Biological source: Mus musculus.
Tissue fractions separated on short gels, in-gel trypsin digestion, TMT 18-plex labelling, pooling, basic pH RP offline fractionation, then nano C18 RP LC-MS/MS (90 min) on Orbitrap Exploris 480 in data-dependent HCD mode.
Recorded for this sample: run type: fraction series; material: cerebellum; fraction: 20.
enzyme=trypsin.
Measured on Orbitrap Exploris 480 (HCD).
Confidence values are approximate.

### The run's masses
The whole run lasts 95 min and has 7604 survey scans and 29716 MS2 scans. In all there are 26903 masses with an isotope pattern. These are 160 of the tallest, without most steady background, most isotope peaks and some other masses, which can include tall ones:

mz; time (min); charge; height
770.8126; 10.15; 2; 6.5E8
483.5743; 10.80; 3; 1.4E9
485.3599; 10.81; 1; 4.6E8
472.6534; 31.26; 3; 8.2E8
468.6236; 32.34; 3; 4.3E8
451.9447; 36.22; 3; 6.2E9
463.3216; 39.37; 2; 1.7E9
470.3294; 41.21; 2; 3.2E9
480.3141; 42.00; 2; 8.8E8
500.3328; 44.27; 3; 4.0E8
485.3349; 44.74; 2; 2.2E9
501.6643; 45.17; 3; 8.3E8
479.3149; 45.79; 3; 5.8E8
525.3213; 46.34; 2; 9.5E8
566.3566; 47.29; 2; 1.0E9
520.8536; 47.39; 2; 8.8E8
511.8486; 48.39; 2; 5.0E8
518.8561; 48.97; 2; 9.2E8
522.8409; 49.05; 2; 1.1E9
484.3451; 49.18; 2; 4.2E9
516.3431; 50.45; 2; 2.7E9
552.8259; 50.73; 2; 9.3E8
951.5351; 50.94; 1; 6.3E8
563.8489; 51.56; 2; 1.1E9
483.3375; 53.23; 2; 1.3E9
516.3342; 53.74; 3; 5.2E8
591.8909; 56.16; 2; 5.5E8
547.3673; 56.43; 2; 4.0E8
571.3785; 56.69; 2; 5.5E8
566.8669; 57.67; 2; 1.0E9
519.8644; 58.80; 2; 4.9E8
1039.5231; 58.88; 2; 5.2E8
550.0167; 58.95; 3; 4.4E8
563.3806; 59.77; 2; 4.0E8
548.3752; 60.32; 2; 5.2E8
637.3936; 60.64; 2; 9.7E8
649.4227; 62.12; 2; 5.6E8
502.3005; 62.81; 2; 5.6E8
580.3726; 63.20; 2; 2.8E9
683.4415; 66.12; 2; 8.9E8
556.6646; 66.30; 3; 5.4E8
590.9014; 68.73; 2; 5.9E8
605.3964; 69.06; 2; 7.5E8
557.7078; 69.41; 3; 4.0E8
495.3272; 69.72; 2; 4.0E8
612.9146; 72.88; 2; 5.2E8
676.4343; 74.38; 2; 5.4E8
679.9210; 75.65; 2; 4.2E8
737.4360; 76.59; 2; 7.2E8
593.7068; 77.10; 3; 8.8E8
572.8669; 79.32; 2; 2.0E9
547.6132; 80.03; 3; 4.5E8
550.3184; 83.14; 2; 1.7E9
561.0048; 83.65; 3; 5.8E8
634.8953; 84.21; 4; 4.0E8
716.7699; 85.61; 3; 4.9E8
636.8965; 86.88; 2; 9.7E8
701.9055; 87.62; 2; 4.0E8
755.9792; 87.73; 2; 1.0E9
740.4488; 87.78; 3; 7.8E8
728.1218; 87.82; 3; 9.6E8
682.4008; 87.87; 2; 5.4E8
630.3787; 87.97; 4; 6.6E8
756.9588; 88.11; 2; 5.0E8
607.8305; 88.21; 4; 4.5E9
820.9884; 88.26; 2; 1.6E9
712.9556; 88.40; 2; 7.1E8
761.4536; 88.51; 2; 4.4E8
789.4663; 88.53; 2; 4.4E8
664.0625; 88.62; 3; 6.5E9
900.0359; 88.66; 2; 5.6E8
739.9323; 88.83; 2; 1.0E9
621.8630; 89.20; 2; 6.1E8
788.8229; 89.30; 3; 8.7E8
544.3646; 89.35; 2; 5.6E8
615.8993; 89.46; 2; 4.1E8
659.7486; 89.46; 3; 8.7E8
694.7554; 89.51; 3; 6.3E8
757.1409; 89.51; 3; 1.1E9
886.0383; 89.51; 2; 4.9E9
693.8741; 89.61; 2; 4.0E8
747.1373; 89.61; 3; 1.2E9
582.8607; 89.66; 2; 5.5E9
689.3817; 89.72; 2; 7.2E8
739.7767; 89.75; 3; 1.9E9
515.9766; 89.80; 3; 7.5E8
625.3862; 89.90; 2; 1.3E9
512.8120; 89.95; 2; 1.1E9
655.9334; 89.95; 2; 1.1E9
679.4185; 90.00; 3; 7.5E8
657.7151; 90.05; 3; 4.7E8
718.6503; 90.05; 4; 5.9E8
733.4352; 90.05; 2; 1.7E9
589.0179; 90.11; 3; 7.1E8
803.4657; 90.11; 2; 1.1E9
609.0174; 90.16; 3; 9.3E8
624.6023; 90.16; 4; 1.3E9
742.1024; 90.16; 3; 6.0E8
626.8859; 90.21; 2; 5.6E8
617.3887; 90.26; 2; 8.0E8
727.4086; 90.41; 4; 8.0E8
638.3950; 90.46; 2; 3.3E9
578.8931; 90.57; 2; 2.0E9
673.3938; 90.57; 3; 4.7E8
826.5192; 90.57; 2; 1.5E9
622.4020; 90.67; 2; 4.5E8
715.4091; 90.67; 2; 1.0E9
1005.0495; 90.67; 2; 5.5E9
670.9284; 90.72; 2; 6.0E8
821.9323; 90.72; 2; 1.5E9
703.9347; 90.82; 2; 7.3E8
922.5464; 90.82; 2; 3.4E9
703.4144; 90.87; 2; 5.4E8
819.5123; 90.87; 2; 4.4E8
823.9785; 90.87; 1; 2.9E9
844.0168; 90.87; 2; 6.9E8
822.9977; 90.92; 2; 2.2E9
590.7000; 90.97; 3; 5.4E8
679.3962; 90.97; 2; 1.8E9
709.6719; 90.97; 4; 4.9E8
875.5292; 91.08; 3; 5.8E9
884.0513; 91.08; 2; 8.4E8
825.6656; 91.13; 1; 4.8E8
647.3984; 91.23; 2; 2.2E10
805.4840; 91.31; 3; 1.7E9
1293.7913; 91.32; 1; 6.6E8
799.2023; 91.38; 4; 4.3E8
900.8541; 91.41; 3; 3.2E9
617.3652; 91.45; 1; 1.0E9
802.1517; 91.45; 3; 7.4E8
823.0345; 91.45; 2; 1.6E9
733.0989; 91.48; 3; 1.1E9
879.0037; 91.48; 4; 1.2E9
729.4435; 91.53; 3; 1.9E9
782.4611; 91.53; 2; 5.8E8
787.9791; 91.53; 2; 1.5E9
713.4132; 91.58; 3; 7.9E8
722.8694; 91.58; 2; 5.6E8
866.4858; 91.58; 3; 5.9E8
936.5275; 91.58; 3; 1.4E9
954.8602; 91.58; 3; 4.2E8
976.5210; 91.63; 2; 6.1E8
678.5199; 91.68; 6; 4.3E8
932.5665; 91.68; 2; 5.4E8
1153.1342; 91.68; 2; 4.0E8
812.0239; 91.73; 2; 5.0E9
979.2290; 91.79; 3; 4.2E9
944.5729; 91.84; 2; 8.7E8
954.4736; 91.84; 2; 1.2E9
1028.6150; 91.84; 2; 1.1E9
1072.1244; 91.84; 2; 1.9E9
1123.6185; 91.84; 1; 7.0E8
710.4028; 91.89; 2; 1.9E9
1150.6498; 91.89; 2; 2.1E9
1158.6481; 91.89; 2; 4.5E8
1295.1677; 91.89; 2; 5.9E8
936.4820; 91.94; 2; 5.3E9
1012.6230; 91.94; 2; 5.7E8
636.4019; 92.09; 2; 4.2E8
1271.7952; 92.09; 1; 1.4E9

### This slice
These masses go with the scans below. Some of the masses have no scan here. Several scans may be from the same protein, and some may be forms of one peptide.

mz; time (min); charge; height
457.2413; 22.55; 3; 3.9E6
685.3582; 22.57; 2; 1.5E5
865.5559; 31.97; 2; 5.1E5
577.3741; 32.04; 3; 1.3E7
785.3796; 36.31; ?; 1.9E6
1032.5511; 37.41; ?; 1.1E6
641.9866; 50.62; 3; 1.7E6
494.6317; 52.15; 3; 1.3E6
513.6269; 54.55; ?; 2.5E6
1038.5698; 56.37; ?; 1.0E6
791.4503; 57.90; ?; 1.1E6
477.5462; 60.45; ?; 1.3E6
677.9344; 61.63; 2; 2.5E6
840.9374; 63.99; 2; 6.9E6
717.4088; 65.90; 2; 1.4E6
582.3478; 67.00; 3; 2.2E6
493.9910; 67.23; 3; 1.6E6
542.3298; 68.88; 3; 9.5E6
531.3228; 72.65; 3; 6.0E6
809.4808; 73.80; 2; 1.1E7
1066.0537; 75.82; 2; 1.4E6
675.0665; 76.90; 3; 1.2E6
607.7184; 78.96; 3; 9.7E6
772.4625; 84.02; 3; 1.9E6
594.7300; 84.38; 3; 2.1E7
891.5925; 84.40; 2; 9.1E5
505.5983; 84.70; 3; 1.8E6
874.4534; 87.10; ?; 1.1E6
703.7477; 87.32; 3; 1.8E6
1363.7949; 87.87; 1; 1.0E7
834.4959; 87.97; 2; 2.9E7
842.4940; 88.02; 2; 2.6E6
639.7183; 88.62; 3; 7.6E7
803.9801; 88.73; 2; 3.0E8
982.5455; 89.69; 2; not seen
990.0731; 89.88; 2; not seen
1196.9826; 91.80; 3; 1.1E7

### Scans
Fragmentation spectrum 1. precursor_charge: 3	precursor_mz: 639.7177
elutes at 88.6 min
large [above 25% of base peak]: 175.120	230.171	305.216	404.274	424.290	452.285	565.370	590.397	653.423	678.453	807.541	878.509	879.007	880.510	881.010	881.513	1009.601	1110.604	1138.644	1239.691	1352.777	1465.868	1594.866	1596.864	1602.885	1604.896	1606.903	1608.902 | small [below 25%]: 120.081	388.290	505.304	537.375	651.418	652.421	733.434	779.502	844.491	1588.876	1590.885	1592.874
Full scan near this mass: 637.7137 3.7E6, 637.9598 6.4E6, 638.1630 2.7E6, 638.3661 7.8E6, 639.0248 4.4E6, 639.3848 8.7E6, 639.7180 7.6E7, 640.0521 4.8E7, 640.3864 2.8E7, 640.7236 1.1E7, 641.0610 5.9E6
Proposed peptide: (tmtpro)-FILTESDTVK(tmtpro)R, 99%
Annotated peaks:
ion	m/z
y_1 +R	175.120
y_4 +TVK(tmtpro)	807.541
y_4 2+	404.274
y_6 +SD	1009.601
y_6 2+	505.304
y_7 +E	1138.644
y_8 +T	1239.691
y_9 +L	1352.777
y_10 +I	1465.868
y_10 2+	733.434
b_1 +(tmtpro)-F	452.285
b_2 +I	565.370
b_3 +L	678.453
b_4 +T	779.502
b_7 +ESD	1110.604
y_2-NH3	590.397
a_1	424.290
a_2	537.375
imm(F)	120.081
tag ion	305.216

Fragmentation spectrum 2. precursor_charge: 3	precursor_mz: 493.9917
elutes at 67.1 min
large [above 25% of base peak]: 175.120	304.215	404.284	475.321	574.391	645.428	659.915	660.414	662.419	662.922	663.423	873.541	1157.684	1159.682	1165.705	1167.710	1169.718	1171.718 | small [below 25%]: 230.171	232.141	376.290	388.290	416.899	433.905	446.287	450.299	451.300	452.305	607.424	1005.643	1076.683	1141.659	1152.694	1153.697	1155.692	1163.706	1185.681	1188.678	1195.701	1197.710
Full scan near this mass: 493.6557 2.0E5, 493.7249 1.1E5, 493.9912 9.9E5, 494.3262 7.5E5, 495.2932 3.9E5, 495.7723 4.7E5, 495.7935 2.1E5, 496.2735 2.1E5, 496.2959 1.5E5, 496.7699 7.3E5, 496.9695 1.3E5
Proposed peptide: (tmtpro)-VAVALDK(tmtpro)R, 99%
Annotated peaks:
ion	m/z
y_1 +R	175.120
y_2 +K(tmtpro)	607.424
y_2 2+	304.215
y_6	1005.643
y_7 +A	1076.683
b_1 +(tmtpro)-V	404.284
b_2 +A	475.321
b_3 +V	574.391
b_4 +A	645.428
b_6 +LD	873.541
a_1	376.290

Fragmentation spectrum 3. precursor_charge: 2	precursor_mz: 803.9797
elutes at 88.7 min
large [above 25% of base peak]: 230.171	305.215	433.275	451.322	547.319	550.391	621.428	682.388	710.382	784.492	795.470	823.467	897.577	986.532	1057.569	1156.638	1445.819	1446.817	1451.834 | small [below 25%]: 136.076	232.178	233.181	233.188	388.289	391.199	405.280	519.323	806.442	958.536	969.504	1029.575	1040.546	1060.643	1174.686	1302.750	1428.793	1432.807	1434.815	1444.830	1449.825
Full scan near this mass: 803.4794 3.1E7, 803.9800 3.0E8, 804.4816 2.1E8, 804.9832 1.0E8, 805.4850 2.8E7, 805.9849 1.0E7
Proposed peptide: (tmtpro)-QNYLYAVK(tmtpro), 99%
Annotated peaks:
ion	m/z
y_1 +K(tmtpro)	451.322
y_2 +V	550.391
y_3 +A	621.428
y_4 +Y	784.492
y_5 +L	897.577
y_6 +Y	1060.643
y_7 +N	1174.686
b_1 +(tmtpro)-Q	433.275
b_2 +N	547.319
b_3 +Y	710.382
b_4 +L	823.467
b_5 +Y	986.532
b_6 +A	1057.569
b_7 +V	1156.638
b_4-NH3	806.442
b_5-NH3	969.504
b_6-NH3	1040.546
a_1	405.280
a_2	519.323
a_3	682.388
a_5	958.536
a_6	1029.575
prec-NH3 2+	795.470
int. NYL	391.199
imm(Y)	136.076
tag ion	305.215

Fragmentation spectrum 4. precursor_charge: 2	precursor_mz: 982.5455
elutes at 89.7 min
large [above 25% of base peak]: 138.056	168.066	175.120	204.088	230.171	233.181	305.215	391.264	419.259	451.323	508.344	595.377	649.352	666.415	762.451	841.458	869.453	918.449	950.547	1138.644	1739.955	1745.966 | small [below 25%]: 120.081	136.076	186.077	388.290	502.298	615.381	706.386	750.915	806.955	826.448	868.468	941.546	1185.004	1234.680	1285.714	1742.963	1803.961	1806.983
Proposed peptide: (tmtpro)-NM(ox)LFSGTNIASGK(tmtpro), 99%
Annotated peaks:
ion	m/z
y_1 +K(tmtpro)	451.323
y_2 +G	508.344
y_3 +S	595.377
y_4 +A	666.415
y_9	1138.644
y_10 +F	1285.714
b_1 +(tmtpro)-N	419.259
b_4 +M(ox)LF	826.448
b_2-CH4SO	502.298
b_3-CH4SO	615.381
b_4-CH4SO	762.451
b_9-CH4SO	1234.680
a_1	391.264
prec-CH4SO 2+	950.547
imm(F)	120.081
tag ion	305.215

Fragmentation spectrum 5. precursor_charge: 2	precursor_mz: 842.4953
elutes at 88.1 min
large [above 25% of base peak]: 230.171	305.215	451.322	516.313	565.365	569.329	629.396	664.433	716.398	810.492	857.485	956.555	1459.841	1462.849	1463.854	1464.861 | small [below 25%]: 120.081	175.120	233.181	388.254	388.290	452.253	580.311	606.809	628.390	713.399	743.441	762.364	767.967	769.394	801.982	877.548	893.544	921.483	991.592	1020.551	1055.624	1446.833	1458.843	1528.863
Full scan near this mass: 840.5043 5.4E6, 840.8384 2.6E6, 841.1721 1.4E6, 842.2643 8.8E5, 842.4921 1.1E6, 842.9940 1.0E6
Proposed peptide: (tmtpro)-M(ox)QLNNVVNK(tmtpro), 99%
Annotated peaks:
ion	m/z
y_1 +K(tmtpro)	451.322
y_2 +N	565.365
y_3 +V	664.433
y_5 +NV	877.548
y_6 +N	991.592
b_1 +(tmtpro)-M(ox)	452.253
b_2 +Q	580.311
b_5 +LNN	921.483
b_6 +V	1020.551
b_2-CH4SO	516.313
b_3-CH4SO	629.396
b_4-CH4SO	743.441
b_5-CH4SO	857.485
b_6-CH4SO	956.555
b_7-CH4SO	1055.624
prec-CH4SO 2+	810.492
tag ion	305.215

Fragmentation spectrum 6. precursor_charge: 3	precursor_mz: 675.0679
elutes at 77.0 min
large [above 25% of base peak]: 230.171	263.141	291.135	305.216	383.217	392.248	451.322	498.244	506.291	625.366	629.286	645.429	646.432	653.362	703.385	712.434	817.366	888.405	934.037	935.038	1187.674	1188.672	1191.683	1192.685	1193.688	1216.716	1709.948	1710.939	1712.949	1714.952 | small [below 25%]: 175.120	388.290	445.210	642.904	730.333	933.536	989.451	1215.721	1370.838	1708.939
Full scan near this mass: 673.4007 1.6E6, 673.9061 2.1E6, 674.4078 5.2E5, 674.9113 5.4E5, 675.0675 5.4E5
Proposed peptide: (tmtpro)-SNFPEK(tmtpro)NFK(tmtpro), 98%
Annotated peaks:
ion	m/z
y_1 +K(tmtpro)	451.322
y_3 +NF	712.434
y_6 +PEK(tmtpro)	1370.838
b_1 +(tmtpro)-S	392.248
b_2 +N	506.291
b_3 +F	653.362
a_3	625.366
tag ion	305.216

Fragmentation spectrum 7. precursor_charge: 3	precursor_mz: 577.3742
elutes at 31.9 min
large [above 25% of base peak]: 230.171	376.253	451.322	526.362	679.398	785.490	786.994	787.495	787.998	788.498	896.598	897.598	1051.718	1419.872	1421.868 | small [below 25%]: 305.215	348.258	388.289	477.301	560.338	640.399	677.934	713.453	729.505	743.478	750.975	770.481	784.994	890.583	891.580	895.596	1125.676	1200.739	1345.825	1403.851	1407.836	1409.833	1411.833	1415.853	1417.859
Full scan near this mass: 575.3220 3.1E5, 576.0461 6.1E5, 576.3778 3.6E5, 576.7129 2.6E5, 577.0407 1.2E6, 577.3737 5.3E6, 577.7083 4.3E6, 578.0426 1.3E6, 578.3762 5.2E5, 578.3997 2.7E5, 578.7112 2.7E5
Proposed peptide: (tmtpro)-ATTTPAK(tmtpro)K(tmtpro), 98%
Annotated peaks:
ion	m/z
y_1 +K(tmtpro)	451.322
y_4 +PAK(tmtpro)	1051.718
y_4 2+	526.362
y_7 2+ +TTT	677.934
b_1 +(tmtpro)-A	376.253
b_2 +T	477.301
b_4 +TT	679.398
b_7 2+ +PAK(tmtpro)	640.399
b_3-H2O	560.338
a_1	348.258
tag ion	305.215

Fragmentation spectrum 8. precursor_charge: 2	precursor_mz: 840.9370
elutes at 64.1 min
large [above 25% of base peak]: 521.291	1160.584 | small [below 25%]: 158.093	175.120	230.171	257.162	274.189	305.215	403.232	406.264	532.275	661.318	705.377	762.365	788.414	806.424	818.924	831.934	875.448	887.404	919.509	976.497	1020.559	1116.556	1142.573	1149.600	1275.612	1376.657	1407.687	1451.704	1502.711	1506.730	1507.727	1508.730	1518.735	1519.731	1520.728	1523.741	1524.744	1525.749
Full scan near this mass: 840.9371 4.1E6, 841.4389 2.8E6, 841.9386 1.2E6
Proposed peptide: (tmtpro)-TDPSTLTEEEVR, 99%
Annotated peaks:
ion	m/z
y_1 +R	175.120
y_2 +V	274.189
y_3 +E	403.232
y_4 +E	532.275
y_5 +E	661.318
y_6 +T	762.365
y_7 +L	875.448
y_8 +T	976.497
y_10 +PS	1160.584
y_11 +D	1275.612
b_1 +(tmtpro)-T	406.264
b_2 +D	521.291
b_4 +PS	705.377
b_5 +T	806.424
b_6 +L	919.509
b_7 +T	1020.559
b_8 +E	1149.600
b_10 +EE	1407.687
y_1-NH3	158.093
y_2-NH3	257.162
y_10-H2O	1142.573
b_5-H2O	788.414
prec-H2O 2+	831.934
tag ion	305.215

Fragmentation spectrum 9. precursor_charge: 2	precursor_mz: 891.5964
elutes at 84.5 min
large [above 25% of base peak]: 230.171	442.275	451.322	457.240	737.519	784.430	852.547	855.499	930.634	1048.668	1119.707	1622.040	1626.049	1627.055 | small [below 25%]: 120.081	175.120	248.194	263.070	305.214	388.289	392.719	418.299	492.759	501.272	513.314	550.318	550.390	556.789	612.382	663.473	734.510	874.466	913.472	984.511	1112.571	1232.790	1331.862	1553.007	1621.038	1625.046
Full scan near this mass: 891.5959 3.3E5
Proposed peptide: (tmtpro)-K(tmtpro)DPVAIVK(tmtpro), 90%
Annotated peaks:
ion	m/z
y_1 +K(tmtpro)	451.322
y_2 +V	550.390
y_3 +I	663.473
y_4 +A	734.510
y_6 +PV	930.634
b_1 +(tmtpro)-K(tmtpro)	737.519
b_2 +D	852.547
b_4 +PV	1048.668
b_5 +A	1119.707
b_6 +I	1232.790
b_7 +V	1331.862
tag ion	305.214

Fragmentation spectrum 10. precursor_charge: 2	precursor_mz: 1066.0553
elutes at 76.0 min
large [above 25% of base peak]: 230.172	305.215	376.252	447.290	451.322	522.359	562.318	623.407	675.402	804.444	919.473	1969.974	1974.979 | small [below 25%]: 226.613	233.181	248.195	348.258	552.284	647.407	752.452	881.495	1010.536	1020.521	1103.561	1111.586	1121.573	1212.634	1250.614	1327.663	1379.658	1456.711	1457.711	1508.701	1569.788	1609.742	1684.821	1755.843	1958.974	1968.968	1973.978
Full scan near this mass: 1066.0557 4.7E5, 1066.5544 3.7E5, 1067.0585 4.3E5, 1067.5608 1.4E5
Proposed peptide: (tmtpro)-AADLEDTTEEETAK(tmtpro), 99%
Annotated peaks:
ion	m/z
y_1 +K(tmtpro)	451.322
y_2 +A	522.359
y_3 +T	623.407
y_4 +E	752.452
y_5 +E	881.495
y_6 +E	1010.536
y_7 +T	1111.586
y_8 +T	1212.634
y_9 +D	1327.663
y_10 +E	1456.711
y_11 +L	1569.788
y_12 +D	1684.821
y_13 +A	1755.843
b_1 +(tmtpro)-A	376.252
b_2 +A	447.290
b_3 +D	562.318
b_4 +L	675.402
b_5 +E	804.444
b_6 +D	919.473
b_7 +T	1020.521
b_8 +T	1121.573
b_9 +E	1250.614
b_10 +E	1379.658
b_11 +E	1508.701
b_12 +T	1609.742
b_8-H2O	1103.561
a_1	348.258
a_4	647.407
tag ion	305.215
y_10 M+1	1457.711

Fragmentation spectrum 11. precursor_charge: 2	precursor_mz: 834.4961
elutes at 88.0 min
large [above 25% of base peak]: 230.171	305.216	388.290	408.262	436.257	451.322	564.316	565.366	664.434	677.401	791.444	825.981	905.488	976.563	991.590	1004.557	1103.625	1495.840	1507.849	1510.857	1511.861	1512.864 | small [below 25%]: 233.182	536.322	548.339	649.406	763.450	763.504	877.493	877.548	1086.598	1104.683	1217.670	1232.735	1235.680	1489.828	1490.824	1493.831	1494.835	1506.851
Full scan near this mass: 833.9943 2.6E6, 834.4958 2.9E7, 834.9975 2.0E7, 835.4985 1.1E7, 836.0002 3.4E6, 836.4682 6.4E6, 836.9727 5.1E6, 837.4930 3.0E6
Against scan 5, this peptide measures about 16.00 Da lighter. Shared peaks include scan 5's y_1, y_2, y_3, y_5 and y_6. Shifted by that mass: that scan's b_1 to 436.257, b_2 to 564.316, b_5 to 905.488, b_6 to 1004.557.
Proposed peptide: (tmtpro)-MQLNNVVNK(tmtpro), 99%
Annotated peaks:
ion	m/z
y_1 +K(tmtpro)	451.322
y_2 +N	565.366
y_3 +V	664.434
y_4 +V	763.504
y_5 +N	877.548
y_6 +N	991.590
y_7 +L	1104.683
y_8 +Q	1232.735
b_1 +(tmtpro)-M	436.257
b_2 +Q	564.316
b_3 +L	677.401
b_4 +N	791.444
b_5 +N	905.488
b_6 +V	1004.557
b_7 +V	1103.625
b_8 +N	1217.670
y_2-NH3	548.339
b_7-NH3	1086.598
a_1	408.262
a_2	536.322
a_3	649.406
a_4	763.450
a_5	877.493
a_6	976.563
prec-NH3 2+	825.981
tag ion	305.216

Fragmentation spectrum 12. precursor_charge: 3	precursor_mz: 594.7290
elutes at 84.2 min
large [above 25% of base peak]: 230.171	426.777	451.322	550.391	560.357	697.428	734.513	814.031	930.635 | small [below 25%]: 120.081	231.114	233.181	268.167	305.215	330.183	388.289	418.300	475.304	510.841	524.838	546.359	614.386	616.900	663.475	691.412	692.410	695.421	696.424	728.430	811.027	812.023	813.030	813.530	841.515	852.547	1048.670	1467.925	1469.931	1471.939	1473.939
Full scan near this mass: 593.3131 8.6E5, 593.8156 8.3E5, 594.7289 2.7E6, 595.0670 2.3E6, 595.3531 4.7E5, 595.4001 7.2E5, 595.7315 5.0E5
Same neutral mass as scan 9, in a different charge state and at about the same time. Recurring here: that scan's b_2, b_4, y_1, y_2, y_3, y_4 and y_6.
Proposed peptide: (tmtpro)-K(tmtpro)DPVAIVK(tmtpro), 99%
Annotated peaks:
ion	m/z
y_1 +K(tmtpro)	451.322
y_2 +V	550.391
y_3 +I	663.475
y_4 +A	734.513
y_6 +PV	930.635
b_2 +(tmtpro)-K(tmtpro)D	852.547
b_2 2+	426.777
b_3 2+ +P	475.304
b_4 +V	1048.670
b_4 2+	524.838
b_5 2+ +A	560.357
b_6 2+ +I	616.900
int. PVA	268.167
tag ion	305.215

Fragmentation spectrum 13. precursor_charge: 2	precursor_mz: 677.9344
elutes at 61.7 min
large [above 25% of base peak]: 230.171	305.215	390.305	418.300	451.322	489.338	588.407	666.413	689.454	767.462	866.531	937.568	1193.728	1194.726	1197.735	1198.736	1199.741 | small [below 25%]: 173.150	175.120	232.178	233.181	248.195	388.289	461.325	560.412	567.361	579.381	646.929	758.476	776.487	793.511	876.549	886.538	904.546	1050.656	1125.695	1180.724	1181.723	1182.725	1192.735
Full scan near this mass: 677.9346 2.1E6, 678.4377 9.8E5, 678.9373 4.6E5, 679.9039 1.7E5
Proposed peptide: (tmtpro)-LAVTSQK(tmtpro), 75%; else (tmtpro)-IAVTSQK(tmtpro), 20%
Annotated peaks (top candidate):
ion	m/z
y_1 +K(tmtpro)	451.322
y_2 +Q	579.381
y_3 +S	666.413
y_4 +T	767.462
y_5 +V	866.531
y_6 +A	937.568
b_1 +(tmtpro)-L	418.300
b_2 +A	489.338
b_3 +V	588.407
b_4 +T	689.454
b_5 +S	776.487
b_6 +Q	904.546
b_5-H2O	758.476
b_6-H2O	886.538
a_1	390.305
a_3	560.412
a_6	876.549
tag ion	305.215

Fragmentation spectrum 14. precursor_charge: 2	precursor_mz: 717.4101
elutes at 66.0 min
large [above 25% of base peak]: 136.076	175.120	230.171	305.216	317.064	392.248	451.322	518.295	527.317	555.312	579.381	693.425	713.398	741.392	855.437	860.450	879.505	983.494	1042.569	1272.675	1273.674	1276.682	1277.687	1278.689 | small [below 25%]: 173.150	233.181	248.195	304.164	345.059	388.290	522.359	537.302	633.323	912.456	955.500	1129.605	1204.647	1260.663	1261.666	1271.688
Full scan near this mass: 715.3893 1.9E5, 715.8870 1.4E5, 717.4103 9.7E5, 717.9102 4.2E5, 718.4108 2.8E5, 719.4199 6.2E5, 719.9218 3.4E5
Proposed peptide: (tmtpro)-SYWNGAK(tmtpro), 99%
Annotated peaks:
ion	m/z
y_1 +K(tmtpro)	451.322
y_2 +A	522.359
y_3 +G	579.381
y_4 +N	693.425
y_5 +W	879.505
y_6 +Y	1042.569
b_1 +(tmtpro)-S	392.248
b_2 +Y	555.312
b_3 +W	741.392
b_4 +N	855.437
b_5 +G	912.456
b_6 +A	983.494
b_2-H2O	537.302
a_2	527.317
a_3	713.398
a_6	955.500
imm(Y)	136.076
tag ion	305.216

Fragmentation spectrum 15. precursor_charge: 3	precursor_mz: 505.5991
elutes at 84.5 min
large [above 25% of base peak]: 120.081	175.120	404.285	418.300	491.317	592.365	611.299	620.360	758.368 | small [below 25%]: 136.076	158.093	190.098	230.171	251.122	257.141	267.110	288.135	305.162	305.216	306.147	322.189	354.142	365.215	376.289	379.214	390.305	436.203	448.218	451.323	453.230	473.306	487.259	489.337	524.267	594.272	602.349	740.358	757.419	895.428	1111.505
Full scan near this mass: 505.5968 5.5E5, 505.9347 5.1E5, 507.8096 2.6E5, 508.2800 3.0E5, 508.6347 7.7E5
Proposed peptide: (tmtpro)-VSEHFSAMFR, 99%
Annotated peaks:
ion	m/z
y_1 +R	175.120
y_2 +F	322.189
y_3 +M	453.230
y_4 +A	524.267
y_5 +S	611.299
y_6 +F	758.368
y_7 +H	895.428
y_7 2+	448.218
y_9 +SE	1111.505
b_1 +(tmtpro)-V	404.285
b_2 +S	491.317
b_3 +E	620.360
b_4 +H	757.419
b_4 2+	379.214
y_1-NH3	158.093
y_2-NH3	305.162
y_3-NH3	436.203
y_5-NH3	594.272
y_6-H2O	740.358
b_2-H2O	473.306
b_3-H2O	602.349
b_6-H2O 2+	487.259
a_1	376.289
a_3	592.365
int. EH	267.110
int. FSA-H2O	288.135
int. FSA	306.147
int. SEH	354.142
imm(F)	120.081
tag ion	305.216

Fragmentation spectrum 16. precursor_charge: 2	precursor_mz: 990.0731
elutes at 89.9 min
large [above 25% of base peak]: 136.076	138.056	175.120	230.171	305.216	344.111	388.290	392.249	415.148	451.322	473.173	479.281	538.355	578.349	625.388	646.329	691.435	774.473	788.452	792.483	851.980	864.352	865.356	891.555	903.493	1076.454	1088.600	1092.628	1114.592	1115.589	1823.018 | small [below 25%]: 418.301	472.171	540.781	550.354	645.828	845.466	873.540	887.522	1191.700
Proposed peptide: (tmtpro)-SSVLTVSNVYSSK(tmtpro), 99%
Annotated peaks:
ion	m/z
y_1 +K(tmtpro)	451.322
y_2 +S	538.355
y_3 +S	625.388
y_4 +Y	788.452
y_5 +V	887.522
y_7 +SN	1088.600
b_1 +(tmtpro)-S	392.249
b_2 +S	479.281
b_3 +V	578.349
b_4 +L	691.435
b_5 +T	792.483
b_6 +V	891.555
b_8 +SN	1092.628
b_9 +V	1191.700
b_5-H2O	774.473
b_6-H2O	873.540
a_3	550.354
imm(Y)	136.076
tag ion	305.216

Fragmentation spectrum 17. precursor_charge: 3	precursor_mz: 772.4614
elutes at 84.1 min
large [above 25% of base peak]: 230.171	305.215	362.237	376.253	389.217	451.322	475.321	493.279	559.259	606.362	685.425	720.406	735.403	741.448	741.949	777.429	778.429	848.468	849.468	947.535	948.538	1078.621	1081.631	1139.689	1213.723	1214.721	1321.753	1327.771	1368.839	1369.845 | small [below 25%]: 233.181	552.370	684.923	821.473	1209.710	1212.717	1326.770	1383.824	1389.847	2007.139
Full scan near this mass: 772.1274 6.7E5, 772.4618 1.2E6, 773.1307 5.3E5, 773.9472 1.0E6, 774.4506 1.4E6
Proposed peptide: (tmtpro)-GMLNGAVPSEATK(tmtpro)K(tmtpro), 99%
Annotated peaks:
ion	m/z
y_1 +K(tmtpro)	451.322
y_7	1368.839
y_7 2+	684.923
b_1 +(tmtpro)-G	362.237
b_2 +M	493.279
b_3 +L	606.362
b_4 +N	720.406
b_5 +G	777.429
b_6 +A	848.468
b_7 +V	947.535
tag ion	305.215
b_6 M+1	849.468
b_7 M+1	948.538
y_7 M+1	1369.845

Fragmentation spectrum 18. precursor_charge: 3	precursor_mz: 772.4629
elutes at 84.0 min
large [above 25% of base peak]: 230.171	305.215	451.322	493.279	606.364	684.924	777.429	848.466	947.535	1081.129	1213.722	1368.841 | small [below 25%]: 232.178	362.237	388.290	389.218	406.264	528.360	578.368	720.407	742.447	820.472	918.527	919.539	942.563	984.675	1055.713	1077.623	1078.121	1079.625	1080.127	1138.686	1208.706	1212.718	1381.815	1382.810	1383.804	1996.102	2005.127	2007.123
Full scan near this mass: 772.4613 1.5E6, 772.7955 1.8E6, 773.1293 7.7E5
The same precursor as scan 17 and at about the same time. Recurring here: that scan's b_3, b_4, b_5, b_6, b_7, y_1, y_7 and y_7 2+.
Proposed peptide: (tmtpro)-GMLNGAVPSEATK(tmtpro)K(tmtpro), 99%
Annotated peaks:
ion	m/z
y_1 +K(tmtpro)	451.322
y_3 +TK(tmtpro)	984.675
y_4 +A	1055.713
y_4 2+	528.360
y_7 +PSE	1368.841
y_7 2+	684.924
b_1 +(tmtpro)-G	362.237
b_2 +M	493.279
b_3 +L	606.364
b_4 +N	720.407
b_5 +G	777.429
b_6 +A	848.466
b_7 +V	947.535
a_3	578.368
a_6	820.472
a_7	919.539
int. PSEATK(tmtpro)	918.527
tag ion	305.215

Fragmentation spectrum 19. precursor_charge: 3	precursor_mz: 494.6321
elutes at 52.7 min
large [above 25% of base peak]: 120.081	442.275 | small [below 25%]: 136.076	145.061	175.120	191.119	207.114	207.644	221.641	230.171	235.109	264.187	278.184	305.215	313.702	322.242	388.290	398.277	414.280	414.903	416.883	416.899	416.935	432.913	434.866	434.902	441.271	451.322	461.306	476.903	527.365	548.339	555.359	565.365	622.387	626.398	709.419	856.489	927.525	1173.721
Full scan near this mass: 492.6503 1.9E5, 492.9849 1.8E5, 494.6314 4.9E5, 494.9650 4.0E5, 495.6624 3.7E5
Proposed peptide: (tmtpro)-HIAFSGNK(tmtpro), 99%
Annotated peaks:
ion	m/z
y_1 +K(tmtpro)	451.322
y_2 +N	565.365
y_3 +G	622.387
y_4 +S	709.419
y_5 +F	856.489
y_6 +A	927.525
b_1 +(tmtpro)-H	442.275
b_1 2+	221.641
b_2 +I	555.359
b_2 2+	278.184
b_3 +A	626.398
b_3 2+	313.702
y_2-NH3	548.339
a_1	414.280
a_2	527.365
int. SG	145.061
int. FS-CO	207.114
int. FS	235.109
imm(F)	120.081
tag ion	305.215

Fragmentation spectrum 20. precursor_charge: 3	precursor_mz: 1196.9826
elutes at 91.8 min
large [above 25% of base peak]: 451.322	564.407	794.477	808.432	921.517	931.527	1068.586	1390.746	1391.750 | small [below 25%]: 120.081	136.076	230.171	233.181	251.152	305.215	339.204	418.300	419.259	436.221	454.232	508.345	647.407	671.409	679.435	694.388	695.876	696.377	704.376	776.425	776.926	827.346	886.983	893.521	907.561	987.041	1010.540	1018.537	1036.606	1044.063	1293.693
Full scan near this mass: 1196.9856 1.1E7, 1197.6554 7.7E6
Proposed peptide: (tmtpro)-NFQNIFPPSATLHLSNIPPSVSEDDLK(tmtpro), 90%
Annotated peaks:
ion	m/z
y_1 +K(tmtpro)	451.322
y_2 +L	564.407
y_3 +D	679.435
y_6 +SED	1010.540
y_9 +PSV	1293.693
y_10 +P	1390.746
y_10 2+	695.876
b_1 +(tmtpro)-N	419.259
b_3 +FQ	694.388
b_4 +N	808.432
b_5 +I	921.517
b_6 +F	1068.586
a_5	893.521
int. LH	251.152
int. PPSAT	454.232
imm(F)	120.081
tag ion	305.215
y_10 2+ M+1	696.377
y_10 M+1	1391.750

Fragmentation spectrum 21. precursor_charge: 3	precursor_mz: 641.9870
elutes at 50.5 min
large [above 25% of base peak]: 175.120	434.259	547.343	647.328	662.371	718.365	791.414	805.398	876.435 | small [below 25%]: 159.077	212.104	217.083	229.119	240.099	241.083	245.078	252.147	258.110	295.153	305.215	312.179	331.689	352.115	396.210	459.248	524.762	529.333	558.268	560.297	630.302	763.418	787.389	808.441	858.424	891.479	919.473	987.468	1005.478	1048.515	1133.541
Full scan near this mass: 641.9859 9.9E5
Proposed peptide: (tmtpro)-EIDEQEASASTFHR, 99%
Annotated peaks:
ion	m/z
y_1 +R	175.120
y_2 +H	312.179
y_3 +F	459.248
y_4 +T	560.297
y_5 +S	647.328
y_6 +A	718.365
y_7 +S	805.398
y_8 +A	876.435
y_9 +E	1005.478
y_10 +Q	1133.541
b_1 +(tmtpro)-E	434.259
b_2 +I	547.343
b_3 +D	662.371
b_4 +E	791.414
b_5 +Q	919.473
b_6 +E	1048.515
y_2-NH3	295.153
y_5-NH3	630.302
y_7-H2O	787.389
y_8-H2O	858.424
y_9-H2O	987.468
y_10-H2O 2+	558.268
b_2-H2O	529.333
a_4	763.418
a_5	891.479
int. AS	159.077
int. DE-CO	217.083
int. ID	229.119
int. EQ-H2O	240.099
int. DE	245.078
int. EQ	258.110
tag ion	305.215

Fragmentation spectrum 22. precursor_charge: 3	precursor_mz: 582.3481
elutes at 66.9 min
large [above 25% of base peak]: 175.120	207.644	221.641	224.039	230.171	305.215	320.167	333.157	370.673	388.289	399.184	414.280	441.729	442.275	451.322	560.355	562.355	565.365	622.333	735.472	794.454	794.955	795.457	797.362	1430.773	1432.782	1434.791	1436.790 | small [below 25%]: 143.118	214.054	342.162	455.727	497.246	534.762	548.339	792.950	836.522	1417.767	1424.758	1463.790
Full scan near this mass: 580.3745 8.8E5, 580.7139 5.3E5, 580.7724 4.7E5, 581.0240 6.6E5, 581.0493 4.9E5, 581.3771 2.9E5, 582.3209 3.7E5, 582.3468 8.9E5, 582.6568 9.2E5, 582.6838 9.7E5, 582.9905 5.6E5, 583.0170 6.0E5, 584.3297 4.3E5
Proposed peptide: (tmtpro)-GTLK(tmtpro)DFTAQR, 60%; else anything else, 40%
Annotated peaks:
ion	m/z
y_1 +R	175.120
y_5	622.333
b_5 2+	562.355
tag ion	305.215

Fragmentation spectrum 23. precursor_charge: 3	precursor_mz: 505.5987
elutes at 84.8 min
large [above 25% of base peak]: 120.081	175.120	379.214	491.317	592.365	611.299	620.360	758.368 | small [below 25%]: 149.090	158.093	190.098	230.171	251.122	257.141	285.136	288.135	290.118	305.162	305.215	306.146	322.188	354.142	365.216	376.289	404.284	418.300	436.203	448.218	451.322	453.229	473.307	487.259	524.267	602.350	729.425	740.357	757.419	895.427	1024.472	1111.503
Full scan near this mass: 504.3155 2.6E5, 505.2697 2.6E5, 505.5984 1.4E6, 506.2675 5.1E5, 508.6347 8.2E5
Same precursor as scan 15 and at about the same time. Shared peaks include scan 15's y_2, y_3, y_4, y_5, y_6, y_7, y_7 2+ and y_9.
Proposed peptide: (tmtpro)-VSEHFSAMFR, 99%
Annotated peaks:
ion	m/z
y_1 +R	175.120
y_2 +F	322.188
y_3 +M	453.229
y_4 +A	524.267
y_5 +S	611.299
y_6 +F	758.368
y_7 +H	895.427
y_7 2+	448.218
y_8 +E	1024.472
y_9 +S	1111.503
b_1 +(tmtpro)-V	404.284
b_2 +S	491.317
b_3 +E	620.360
b_4 +H	757.419
b_4 2+	379.214
y_1-NH3	158.093
y_2-NH3	305.162
y_3-NH3	436.203
y_6-H2O	740.357
b_2-H2O	473.307
b_3-H2O	602.350
b_6-H2O 2+	487.259
a_1	376.289
a_3	592.365
a_4	729.425
int. HF-CO	257.141
int. HF	285.136
int. FSA-H2O	288.135
int. SAM	290.118
int. FSA	306.146
int. SEH	354.142
imm(F)	120.081
tag ion	305.215

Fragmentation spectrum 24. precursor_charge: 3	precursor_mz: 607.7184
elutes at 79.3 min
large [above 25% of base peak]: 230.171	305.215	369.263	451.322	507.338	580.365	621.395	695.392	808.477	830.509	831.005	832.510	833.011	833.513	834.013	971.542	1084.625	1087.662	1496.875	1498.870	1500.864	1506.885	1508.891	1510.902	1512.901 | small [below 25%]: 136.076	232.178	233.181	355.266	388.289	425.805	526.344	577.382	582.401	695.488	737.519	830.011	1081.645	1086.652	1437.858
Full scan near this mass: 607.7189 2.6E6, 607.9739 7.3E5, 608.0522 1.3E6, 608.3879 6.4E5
Proposed peptide: (tmtpro)-K(tmtpro)IYLDEK(tmtpro), 99%
Annotated peaks:
ion	m/z
y_1 +K(tmtpro)	451.322
y_2 +E	580.365
y_3 +D	695.392
y_4 +L	808.477
y_5 +Y	971.542
y_6 +I	1084.625
b_1 +(tmtpro)-K(tmtpro)	737.519
b_1 2+	369.263
b_2 2+ +I	425.805
b_3 2+ +Y	507.338
b_5 2+ +LD	621.395
imm(Y)	136.076
tag ion	305.215

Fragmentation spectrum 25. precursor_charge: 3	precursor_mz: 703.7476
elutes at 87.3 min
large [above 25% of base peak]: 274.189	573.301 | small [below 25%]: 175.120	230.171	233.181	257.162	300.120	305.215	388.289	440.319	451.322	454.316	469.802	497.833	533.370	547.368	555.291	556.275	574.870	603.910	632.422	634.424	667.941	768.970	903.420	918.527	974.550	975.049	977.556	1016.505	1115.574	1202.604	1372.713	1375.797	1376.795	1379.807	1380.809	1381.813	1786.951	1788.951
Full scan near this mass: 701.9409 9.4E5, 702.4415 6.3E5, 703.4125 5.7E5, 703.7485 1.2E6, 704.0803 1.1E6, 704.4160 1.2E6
Proposed peptide: (tmtpro)-K(tmtpro)GLSVLGASDPSDVR, 99%
Annotated peaks:
ion	m/z
y_1 +R	175.120
y_2 +V	274.189
y_5 +PSD	573.301
y_9	903.420
y_10 +L	1016.505
y_11 +V	1115.574
y_12 +S	1202.604
y_14 +GL	1372.713
b_3 2+ +(tmtpro)-K(tmtpro)GL	454.316
b_4 2+ +S	497.833
b_5 2+ +V	547.368
b_6 2+ +L	603.910
b_7 2+ +G	632.422
b_8 2+ +A	667.941
b_10 2+ +SD	768.970
b_13 2+ +PSD	918.527
y_2-NH3	257.162
y_5-H2O	555.291
y_5-NH3	556.275
int. SDP	300.120
tag ion	305.215

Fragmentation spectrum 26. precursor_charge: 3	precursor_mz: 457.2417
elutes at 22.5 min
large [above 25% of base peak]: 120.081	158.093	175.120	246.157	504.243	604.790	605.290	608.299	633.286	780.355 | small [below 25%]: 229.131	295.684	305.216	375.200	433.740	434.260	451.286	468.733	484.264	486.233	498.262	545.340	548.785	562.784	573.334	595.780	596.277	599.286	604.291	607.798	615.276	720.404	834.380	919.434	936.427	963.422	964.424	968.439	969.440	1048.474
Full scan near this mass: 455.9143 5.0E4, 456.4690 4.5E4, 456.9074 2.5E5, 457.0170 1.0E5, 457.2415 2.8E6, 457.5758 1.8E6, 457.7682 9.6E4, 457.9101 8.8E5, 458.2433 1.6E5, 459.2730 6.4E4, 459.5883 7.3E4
Proposed peptide: (tmtpro)-ERFEEEAR, 99%
Annotated peaks:
ion	m/z
y_1 +R	175.120
y_2 +A	246.157
y_3 +E	375.200
y_4 +E	504.243
y_5 +E	633.286
y_6 +F	780.355
y_7 2+ +R	468.733
b_1 +(tmtpro)-E	434.260
b_2 2+ +R	295.684
b_4 2+ +FE	433.740
b_5 2+ +E	498.262
b_6 2+ +E	562.784
y_1-NH3	158.093
y_2-NH3	229.131
y_4-H2O	486.233
y_5-H2O	615.276
y_7-NH3	919.434
b_2-NH3	573.334
b_3-NH3	720.404
imm(F)	120.081
tag ion	305.216

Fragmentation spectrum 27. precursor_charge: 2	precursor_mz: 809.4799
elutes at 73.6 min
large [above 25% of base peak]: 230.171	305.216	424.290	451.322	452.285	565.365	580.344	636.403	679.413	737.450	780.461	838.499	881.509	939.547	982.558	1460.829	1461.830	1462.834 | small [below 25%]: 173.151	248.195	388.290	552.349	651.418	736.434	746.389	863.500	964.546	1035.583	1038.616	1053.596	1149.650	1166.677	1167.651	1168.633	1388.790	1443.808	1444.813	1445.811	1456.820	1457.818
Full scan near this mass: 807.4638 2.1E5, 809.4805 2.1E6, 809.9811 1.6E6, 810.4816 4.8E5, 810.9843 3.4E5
Proposed peptide: (tmtpro)-FQVTTTANK(tmtpro), 99%
Annotated peaks:
ion	m/z
y_1 +K(tmtpro)	451.322
y_2 +N	565.365
y_3 +A	636.403
y_4 +T	737.450
y_5 +T	838.499
y_6 +T	939.547
y_7 +V	1038.616
y_8 +Q	1166.677
b_1 +(tmtpro)-F	452.285
b_2 +Q	580.344
b_3 +V	679.413
b_4 +T	780.461
b_5 +T	881.509
b_6 +T	982.558
b_7 +A	1053.596
y_8-NH3	1149.650
b_5-H2O	863.500
b_6-H2O	964.546
b_7-H2O	1035.583
a_1	424.290
a_2	552.349
a_3	651.418
tag ion	305.216

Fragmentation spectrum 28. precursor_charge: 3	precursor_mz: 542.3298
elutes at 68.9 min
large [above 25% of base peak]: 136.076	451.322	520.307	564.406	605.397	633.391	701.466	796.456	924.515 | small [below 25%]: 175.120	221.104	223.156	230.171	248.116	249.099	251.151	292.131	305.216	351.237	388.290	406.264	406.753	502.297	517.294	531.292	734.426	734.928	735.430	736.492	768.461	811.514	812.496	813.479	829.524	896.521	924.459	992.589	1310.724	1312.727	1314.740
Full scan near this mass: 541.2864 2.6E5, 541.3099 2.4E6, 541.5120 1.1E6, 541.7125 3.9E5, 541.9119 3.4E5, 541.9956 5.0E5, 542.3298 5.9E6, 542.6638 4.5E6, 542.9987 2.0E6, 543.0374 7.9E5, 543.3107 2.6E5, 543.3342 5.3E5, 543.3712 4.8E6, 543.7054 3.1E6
Proposed peptide: (tmtpro)-TNLYQHLK(tmtpro), 99%
Annotated peaks:
ion	m/z
y_1 +K(tmtpro)	451.322
y_2 +L	564.406
y_3 +H	701.466
y_3 2+	351.237
y_4 +Q	829.524
y_5 +Y	992.589
b_1 +(tmtpro)-T	406.264
b_2 +N	520.307
b_3 +L	633.391
b_4 +Y	796.456
b_5 +Q	924.515
b_6 2+ +H	531.292
y_4-H2O	811.514
y_4-NH3	812.496
y_4-NH3 2+	406.753
b_2-H2O	502.297
a_3	605.397
a_4	768.461
a_5	896.521
int. HL-CO	223.156
int. HL	251.151
int. YQ	292.131
imm(Y)	136.076
tag ion	305.216

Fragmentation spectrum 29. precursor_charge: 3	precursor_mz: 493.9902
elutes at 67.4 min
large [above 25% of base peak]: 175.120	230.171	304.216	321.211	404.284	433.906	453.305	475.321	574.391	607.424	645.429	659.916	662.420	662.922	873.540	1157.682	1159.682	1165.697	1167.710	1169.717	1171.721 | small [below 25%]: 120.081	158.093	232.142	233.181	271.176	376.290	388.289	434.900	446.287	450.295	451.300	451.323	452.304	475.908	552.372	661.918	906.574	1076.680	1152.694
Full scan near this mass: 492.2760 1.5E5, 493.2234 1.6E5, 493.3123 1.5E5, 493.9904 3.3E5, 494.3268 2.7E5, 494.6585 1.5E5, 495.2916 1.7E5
The same precursor as scan 2 and at about the same time. Recurring here: scan 2's b_2, b_3, b_4, b_6, y_1, y_2, y_2 2+ and y_7.
Proposed peptide: (tmtpro)-VAVALDK(tmtpro)R, 99%
Annotated peaks:
ion	m/z
y_1 +R	175.120
y_2 +K(tmtpro)	607.424
y_2 2+	304.216
y_5 +ALD	906.574
y_7 +AV	1076.680
b_1 +(tmtpro)-V	404.284
b_2 +A	475.321
b_3 +V	574.391
b_4 +A	645.429
b_6 +LD	873.540
y_1-NH3	158.093
a_1	376.290

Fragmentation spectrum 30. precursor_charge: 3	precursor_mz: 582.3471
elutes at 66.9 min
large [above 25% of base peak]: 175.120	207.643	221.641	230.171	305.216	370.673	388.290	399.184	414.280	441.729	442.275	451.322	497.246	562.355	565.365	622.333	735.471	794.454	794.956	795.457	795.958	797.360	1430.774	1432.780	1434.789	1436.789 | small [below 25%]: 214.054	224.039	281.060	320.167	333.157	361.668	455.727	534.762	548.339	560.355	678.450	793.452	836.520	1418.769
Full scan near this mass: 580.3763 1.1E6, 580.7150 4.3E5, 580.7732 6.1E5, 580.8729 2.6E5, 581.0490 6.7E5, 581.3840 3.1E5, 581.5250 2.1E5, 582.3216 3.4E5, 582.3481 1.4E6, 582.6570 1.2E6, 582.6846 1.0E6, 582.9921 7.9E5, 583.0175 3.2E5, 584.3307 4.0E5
Proposed peptide: (tmtpro)-GTLK(tmtpro)DFTAQR, 60%; else anything else, 40%
Annotated peaks:
ion	m/z
y_1 +R	175.120
y_5	622.333
b_5 2+	562.355
tag ion	305.216

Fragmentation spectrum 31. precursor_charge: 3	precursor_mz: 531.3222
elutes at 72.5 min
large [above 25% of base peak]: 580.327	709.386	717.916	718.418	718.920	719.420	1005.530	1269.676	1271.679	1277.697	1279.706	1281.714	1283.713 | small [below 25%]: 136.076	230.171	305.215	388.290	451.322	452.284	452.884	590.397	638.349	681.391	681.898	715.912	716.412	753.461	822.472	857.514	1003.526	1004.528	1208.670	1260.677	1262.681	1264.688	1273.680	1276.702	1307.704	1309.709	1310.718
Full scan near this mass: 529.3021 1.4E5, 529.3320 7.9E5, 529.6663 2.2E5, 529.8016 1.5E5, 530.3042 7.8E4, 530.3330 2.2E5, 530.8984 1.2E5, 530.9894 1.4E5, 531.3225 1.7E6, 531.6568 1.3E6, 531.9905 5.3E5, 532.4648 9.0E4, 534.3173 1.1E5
Proposed peptide: (tmtpro)-FEGAIYRK(tmtpro), 90%
Annotated peaks:
ion	m/z
y_1 +K(tmtpro)	451.322
b_1 +(tmtpro)-F	452.284
b_3 +EG	638.349
b_4 +A	709.386
b_5 +I	822.472
y_2-NH3	590.397
y_3-NH3	753.461
a_4	681.391
imm(Y)	136.076
tag ion	305.215

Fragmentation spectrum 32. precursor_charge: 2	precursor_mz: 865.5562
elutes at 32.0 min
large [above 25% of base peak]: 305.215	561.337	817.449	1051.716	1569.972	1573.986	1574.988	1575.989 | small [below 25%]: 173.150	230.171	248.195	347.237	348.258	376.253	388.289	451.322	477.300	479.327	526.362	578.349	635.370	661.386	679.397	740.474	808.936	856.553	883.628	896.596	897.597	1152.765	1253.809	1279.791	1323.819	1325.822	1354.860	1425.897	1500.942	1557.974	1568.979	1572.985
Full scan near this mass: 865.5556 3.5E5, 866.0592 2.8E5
The same neutral mass as scan 7, in a different charge state and at about the same time. Shared peaks include that scan's b_1, b_2, b_4, y_1, y_4 and y_4 2+.
Proposed peptide: (tmtpro)-ATTTPAK(tmtpro)K(tmtpro), 99%
Annotated peaks:
ion	m/z
y_1 +K(tmtpro)	451.322
y_2 +K(tmtpro)	883.628
y_4 +PA	1051.716
y_4 2+	526.362
y_5 +T	1152.765
y_6 +T	1253.809
y_7 +T	1354.860
b_1 +(tmtpro)-A	376.253
b_2 +T	477.300
b_3 +T	578.349
b_4 +T	679.397
b_7 +PAK(tmtpro)	1279.791
b_4-H2O	661.386
a_1	348.258
prec-H2O 2+	856.553
tag ion	305.215

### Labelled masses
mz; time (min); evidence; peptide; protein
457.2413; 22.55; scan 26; (tmtpro)-ERFEEEAR; Nefm
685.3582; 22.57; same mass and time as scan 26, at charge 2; (tmtpro)-ERFEEEAR; Nefm
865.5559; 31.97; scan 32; (tmtpro)-ATTTPAK(tmtpro)K(tmtpro); Ncl
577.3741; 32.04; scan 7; (tmtpro)-ATTTPAK(tmtpro)K(tmtpro); Ncl
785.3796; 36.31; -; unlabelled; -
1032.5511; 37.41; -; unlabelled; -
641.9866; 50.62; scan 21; (tmtpro)-EIDEQEASASTFHR; Herc2
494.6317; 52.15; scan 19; (tmtpro)-HIAFSGNK(tmtpro); Mrpl13
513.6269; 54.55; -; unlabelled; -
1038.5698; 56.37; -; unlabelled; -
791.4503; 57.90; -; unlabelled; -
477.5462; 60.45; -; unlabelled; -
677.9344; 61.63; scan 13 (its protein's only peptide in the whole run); (tmtpro)-LAVTSQK(tmtpro) (I or L uncertain); Tacc2 (or a close relative) (rests on one peptide)
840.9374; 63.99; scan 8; (tmtpro)-TDPSTLTEEEVR; Mthfd1l
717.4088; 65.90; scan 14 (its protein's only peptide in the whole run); (tmtpro)-SYWNGAK(tmtpro); Lmbrd2 (rests on one peptide)
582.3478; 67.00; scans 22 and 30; (tmtpro)-GTLK(tmtpro)DFTAQR (uncertain); Syne1, if the peptide is right
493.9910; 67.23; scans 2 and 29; (tmtpro)-VAVALDK(tmtpro)R; Herc2
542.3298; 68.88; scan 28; (tmtpro)-TNLYQHLK(tmtpro); Syne1
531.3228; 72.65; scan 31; (tmtpro)-FEGAIYRK(tmtpro); Gart
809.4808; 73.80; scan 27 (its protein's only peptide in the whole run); (tmtpro)-FQVTTTANK(tmtpro); Wnk1 (rests on one peptide)
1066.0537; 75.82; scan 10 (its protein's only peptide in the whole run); (tmtpro)-AADLEDTTEEETAK(tmtpro); Srpk2 (rests on one peptide)
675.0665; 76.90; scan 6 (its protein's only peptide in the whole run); (tmtpro)-SNFPEK(tmtpro)NFK(tmtpro); Ranbp2 (rests on one peptide)
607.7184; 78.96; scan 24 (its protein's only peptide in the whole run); (tmtpro)-K(tmtpro)IYLDEK(tmtpro); Sparcl1 (rests on one peptide)
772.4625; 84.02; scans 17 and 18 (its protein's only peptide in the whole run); (tmtpro)-GMLNGAVPSEATK(tmtpro)K(tmtpro); Slc6a9 (or a close relative) (rests on one peptide)
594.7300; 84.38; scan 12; (tmtpro)-K(tmtpro)DPVAIVK(tmtpro); Mrpl13
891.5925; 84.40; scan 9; (tmtpro)-K(tmtpro)DPVAIVK(tmtpro); Mrpl13
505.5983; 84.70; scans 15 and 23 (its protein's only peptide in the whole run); (tmtpro)-VSEHFSAMFR; Tubb1 (rests on one peptide)
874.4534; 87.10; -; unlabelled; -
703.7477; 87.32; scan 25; (tmtpro)-K(tmtpro)GLSVLGASDPSDVR; Plekha5
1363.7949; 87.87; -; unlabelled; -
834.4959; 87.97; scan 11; (tmtpro)-MQLNNVVNK(tmtpro); Syne1
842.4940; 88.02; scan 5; (tmtpro)-M(ox)QLNNVVNK(tmtpro); Syne1
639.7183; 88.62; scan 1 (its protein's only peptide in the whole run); (tmtpro)-FILTESDTVK(tmtpro)R; Caskin1 (rests on one peptide)
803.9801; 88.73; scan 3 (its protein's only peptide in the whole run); (tmtpro)-QNYLYAVK(tmtpro); Ndufc2 (rests on one peptide)
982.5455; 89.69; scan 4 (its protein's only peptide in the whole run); (tmtpro)-NM(ox)LFSGTNIASGK(tmtpro); Atp2a3 (rests on one peptide)
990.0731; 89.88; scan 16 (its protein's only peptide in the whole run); (tmtpro)-SSVLTVSNVYSSK(tmtpro); Znf638 (rests on one peptide)
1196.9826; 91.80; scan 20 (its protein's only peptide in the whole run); (tmtpro)-NFQNIFPPSATLHLSNIPPSVSEDDLK(tmtpro); Ptbp1 (rests on one peptide)

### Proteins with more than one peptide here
- Scans 2, 21 and 29: 2 peptides of E3 ubiquitin-protein ligase HERC2 (Herc2, Q4U2R1). These scans cover residues 971-984 and 3885-3892 of its 4836 residues.
- Scans 5, 11 and 28: 2 peptides of Nesprin-1 (Syne1, Q6ZWR6). These scans cover residues 3589-3597 and 6732-6739 of its 8799 residues. Scans 22 and 30 may belong here too.
- Scans 9, 12 and 19: 2 peptides of Large ribosomal subunit protein uL13m (Mrpl13, Q9D1P0). These scans cover residues 64-71 and 98-105 of its 178 residues.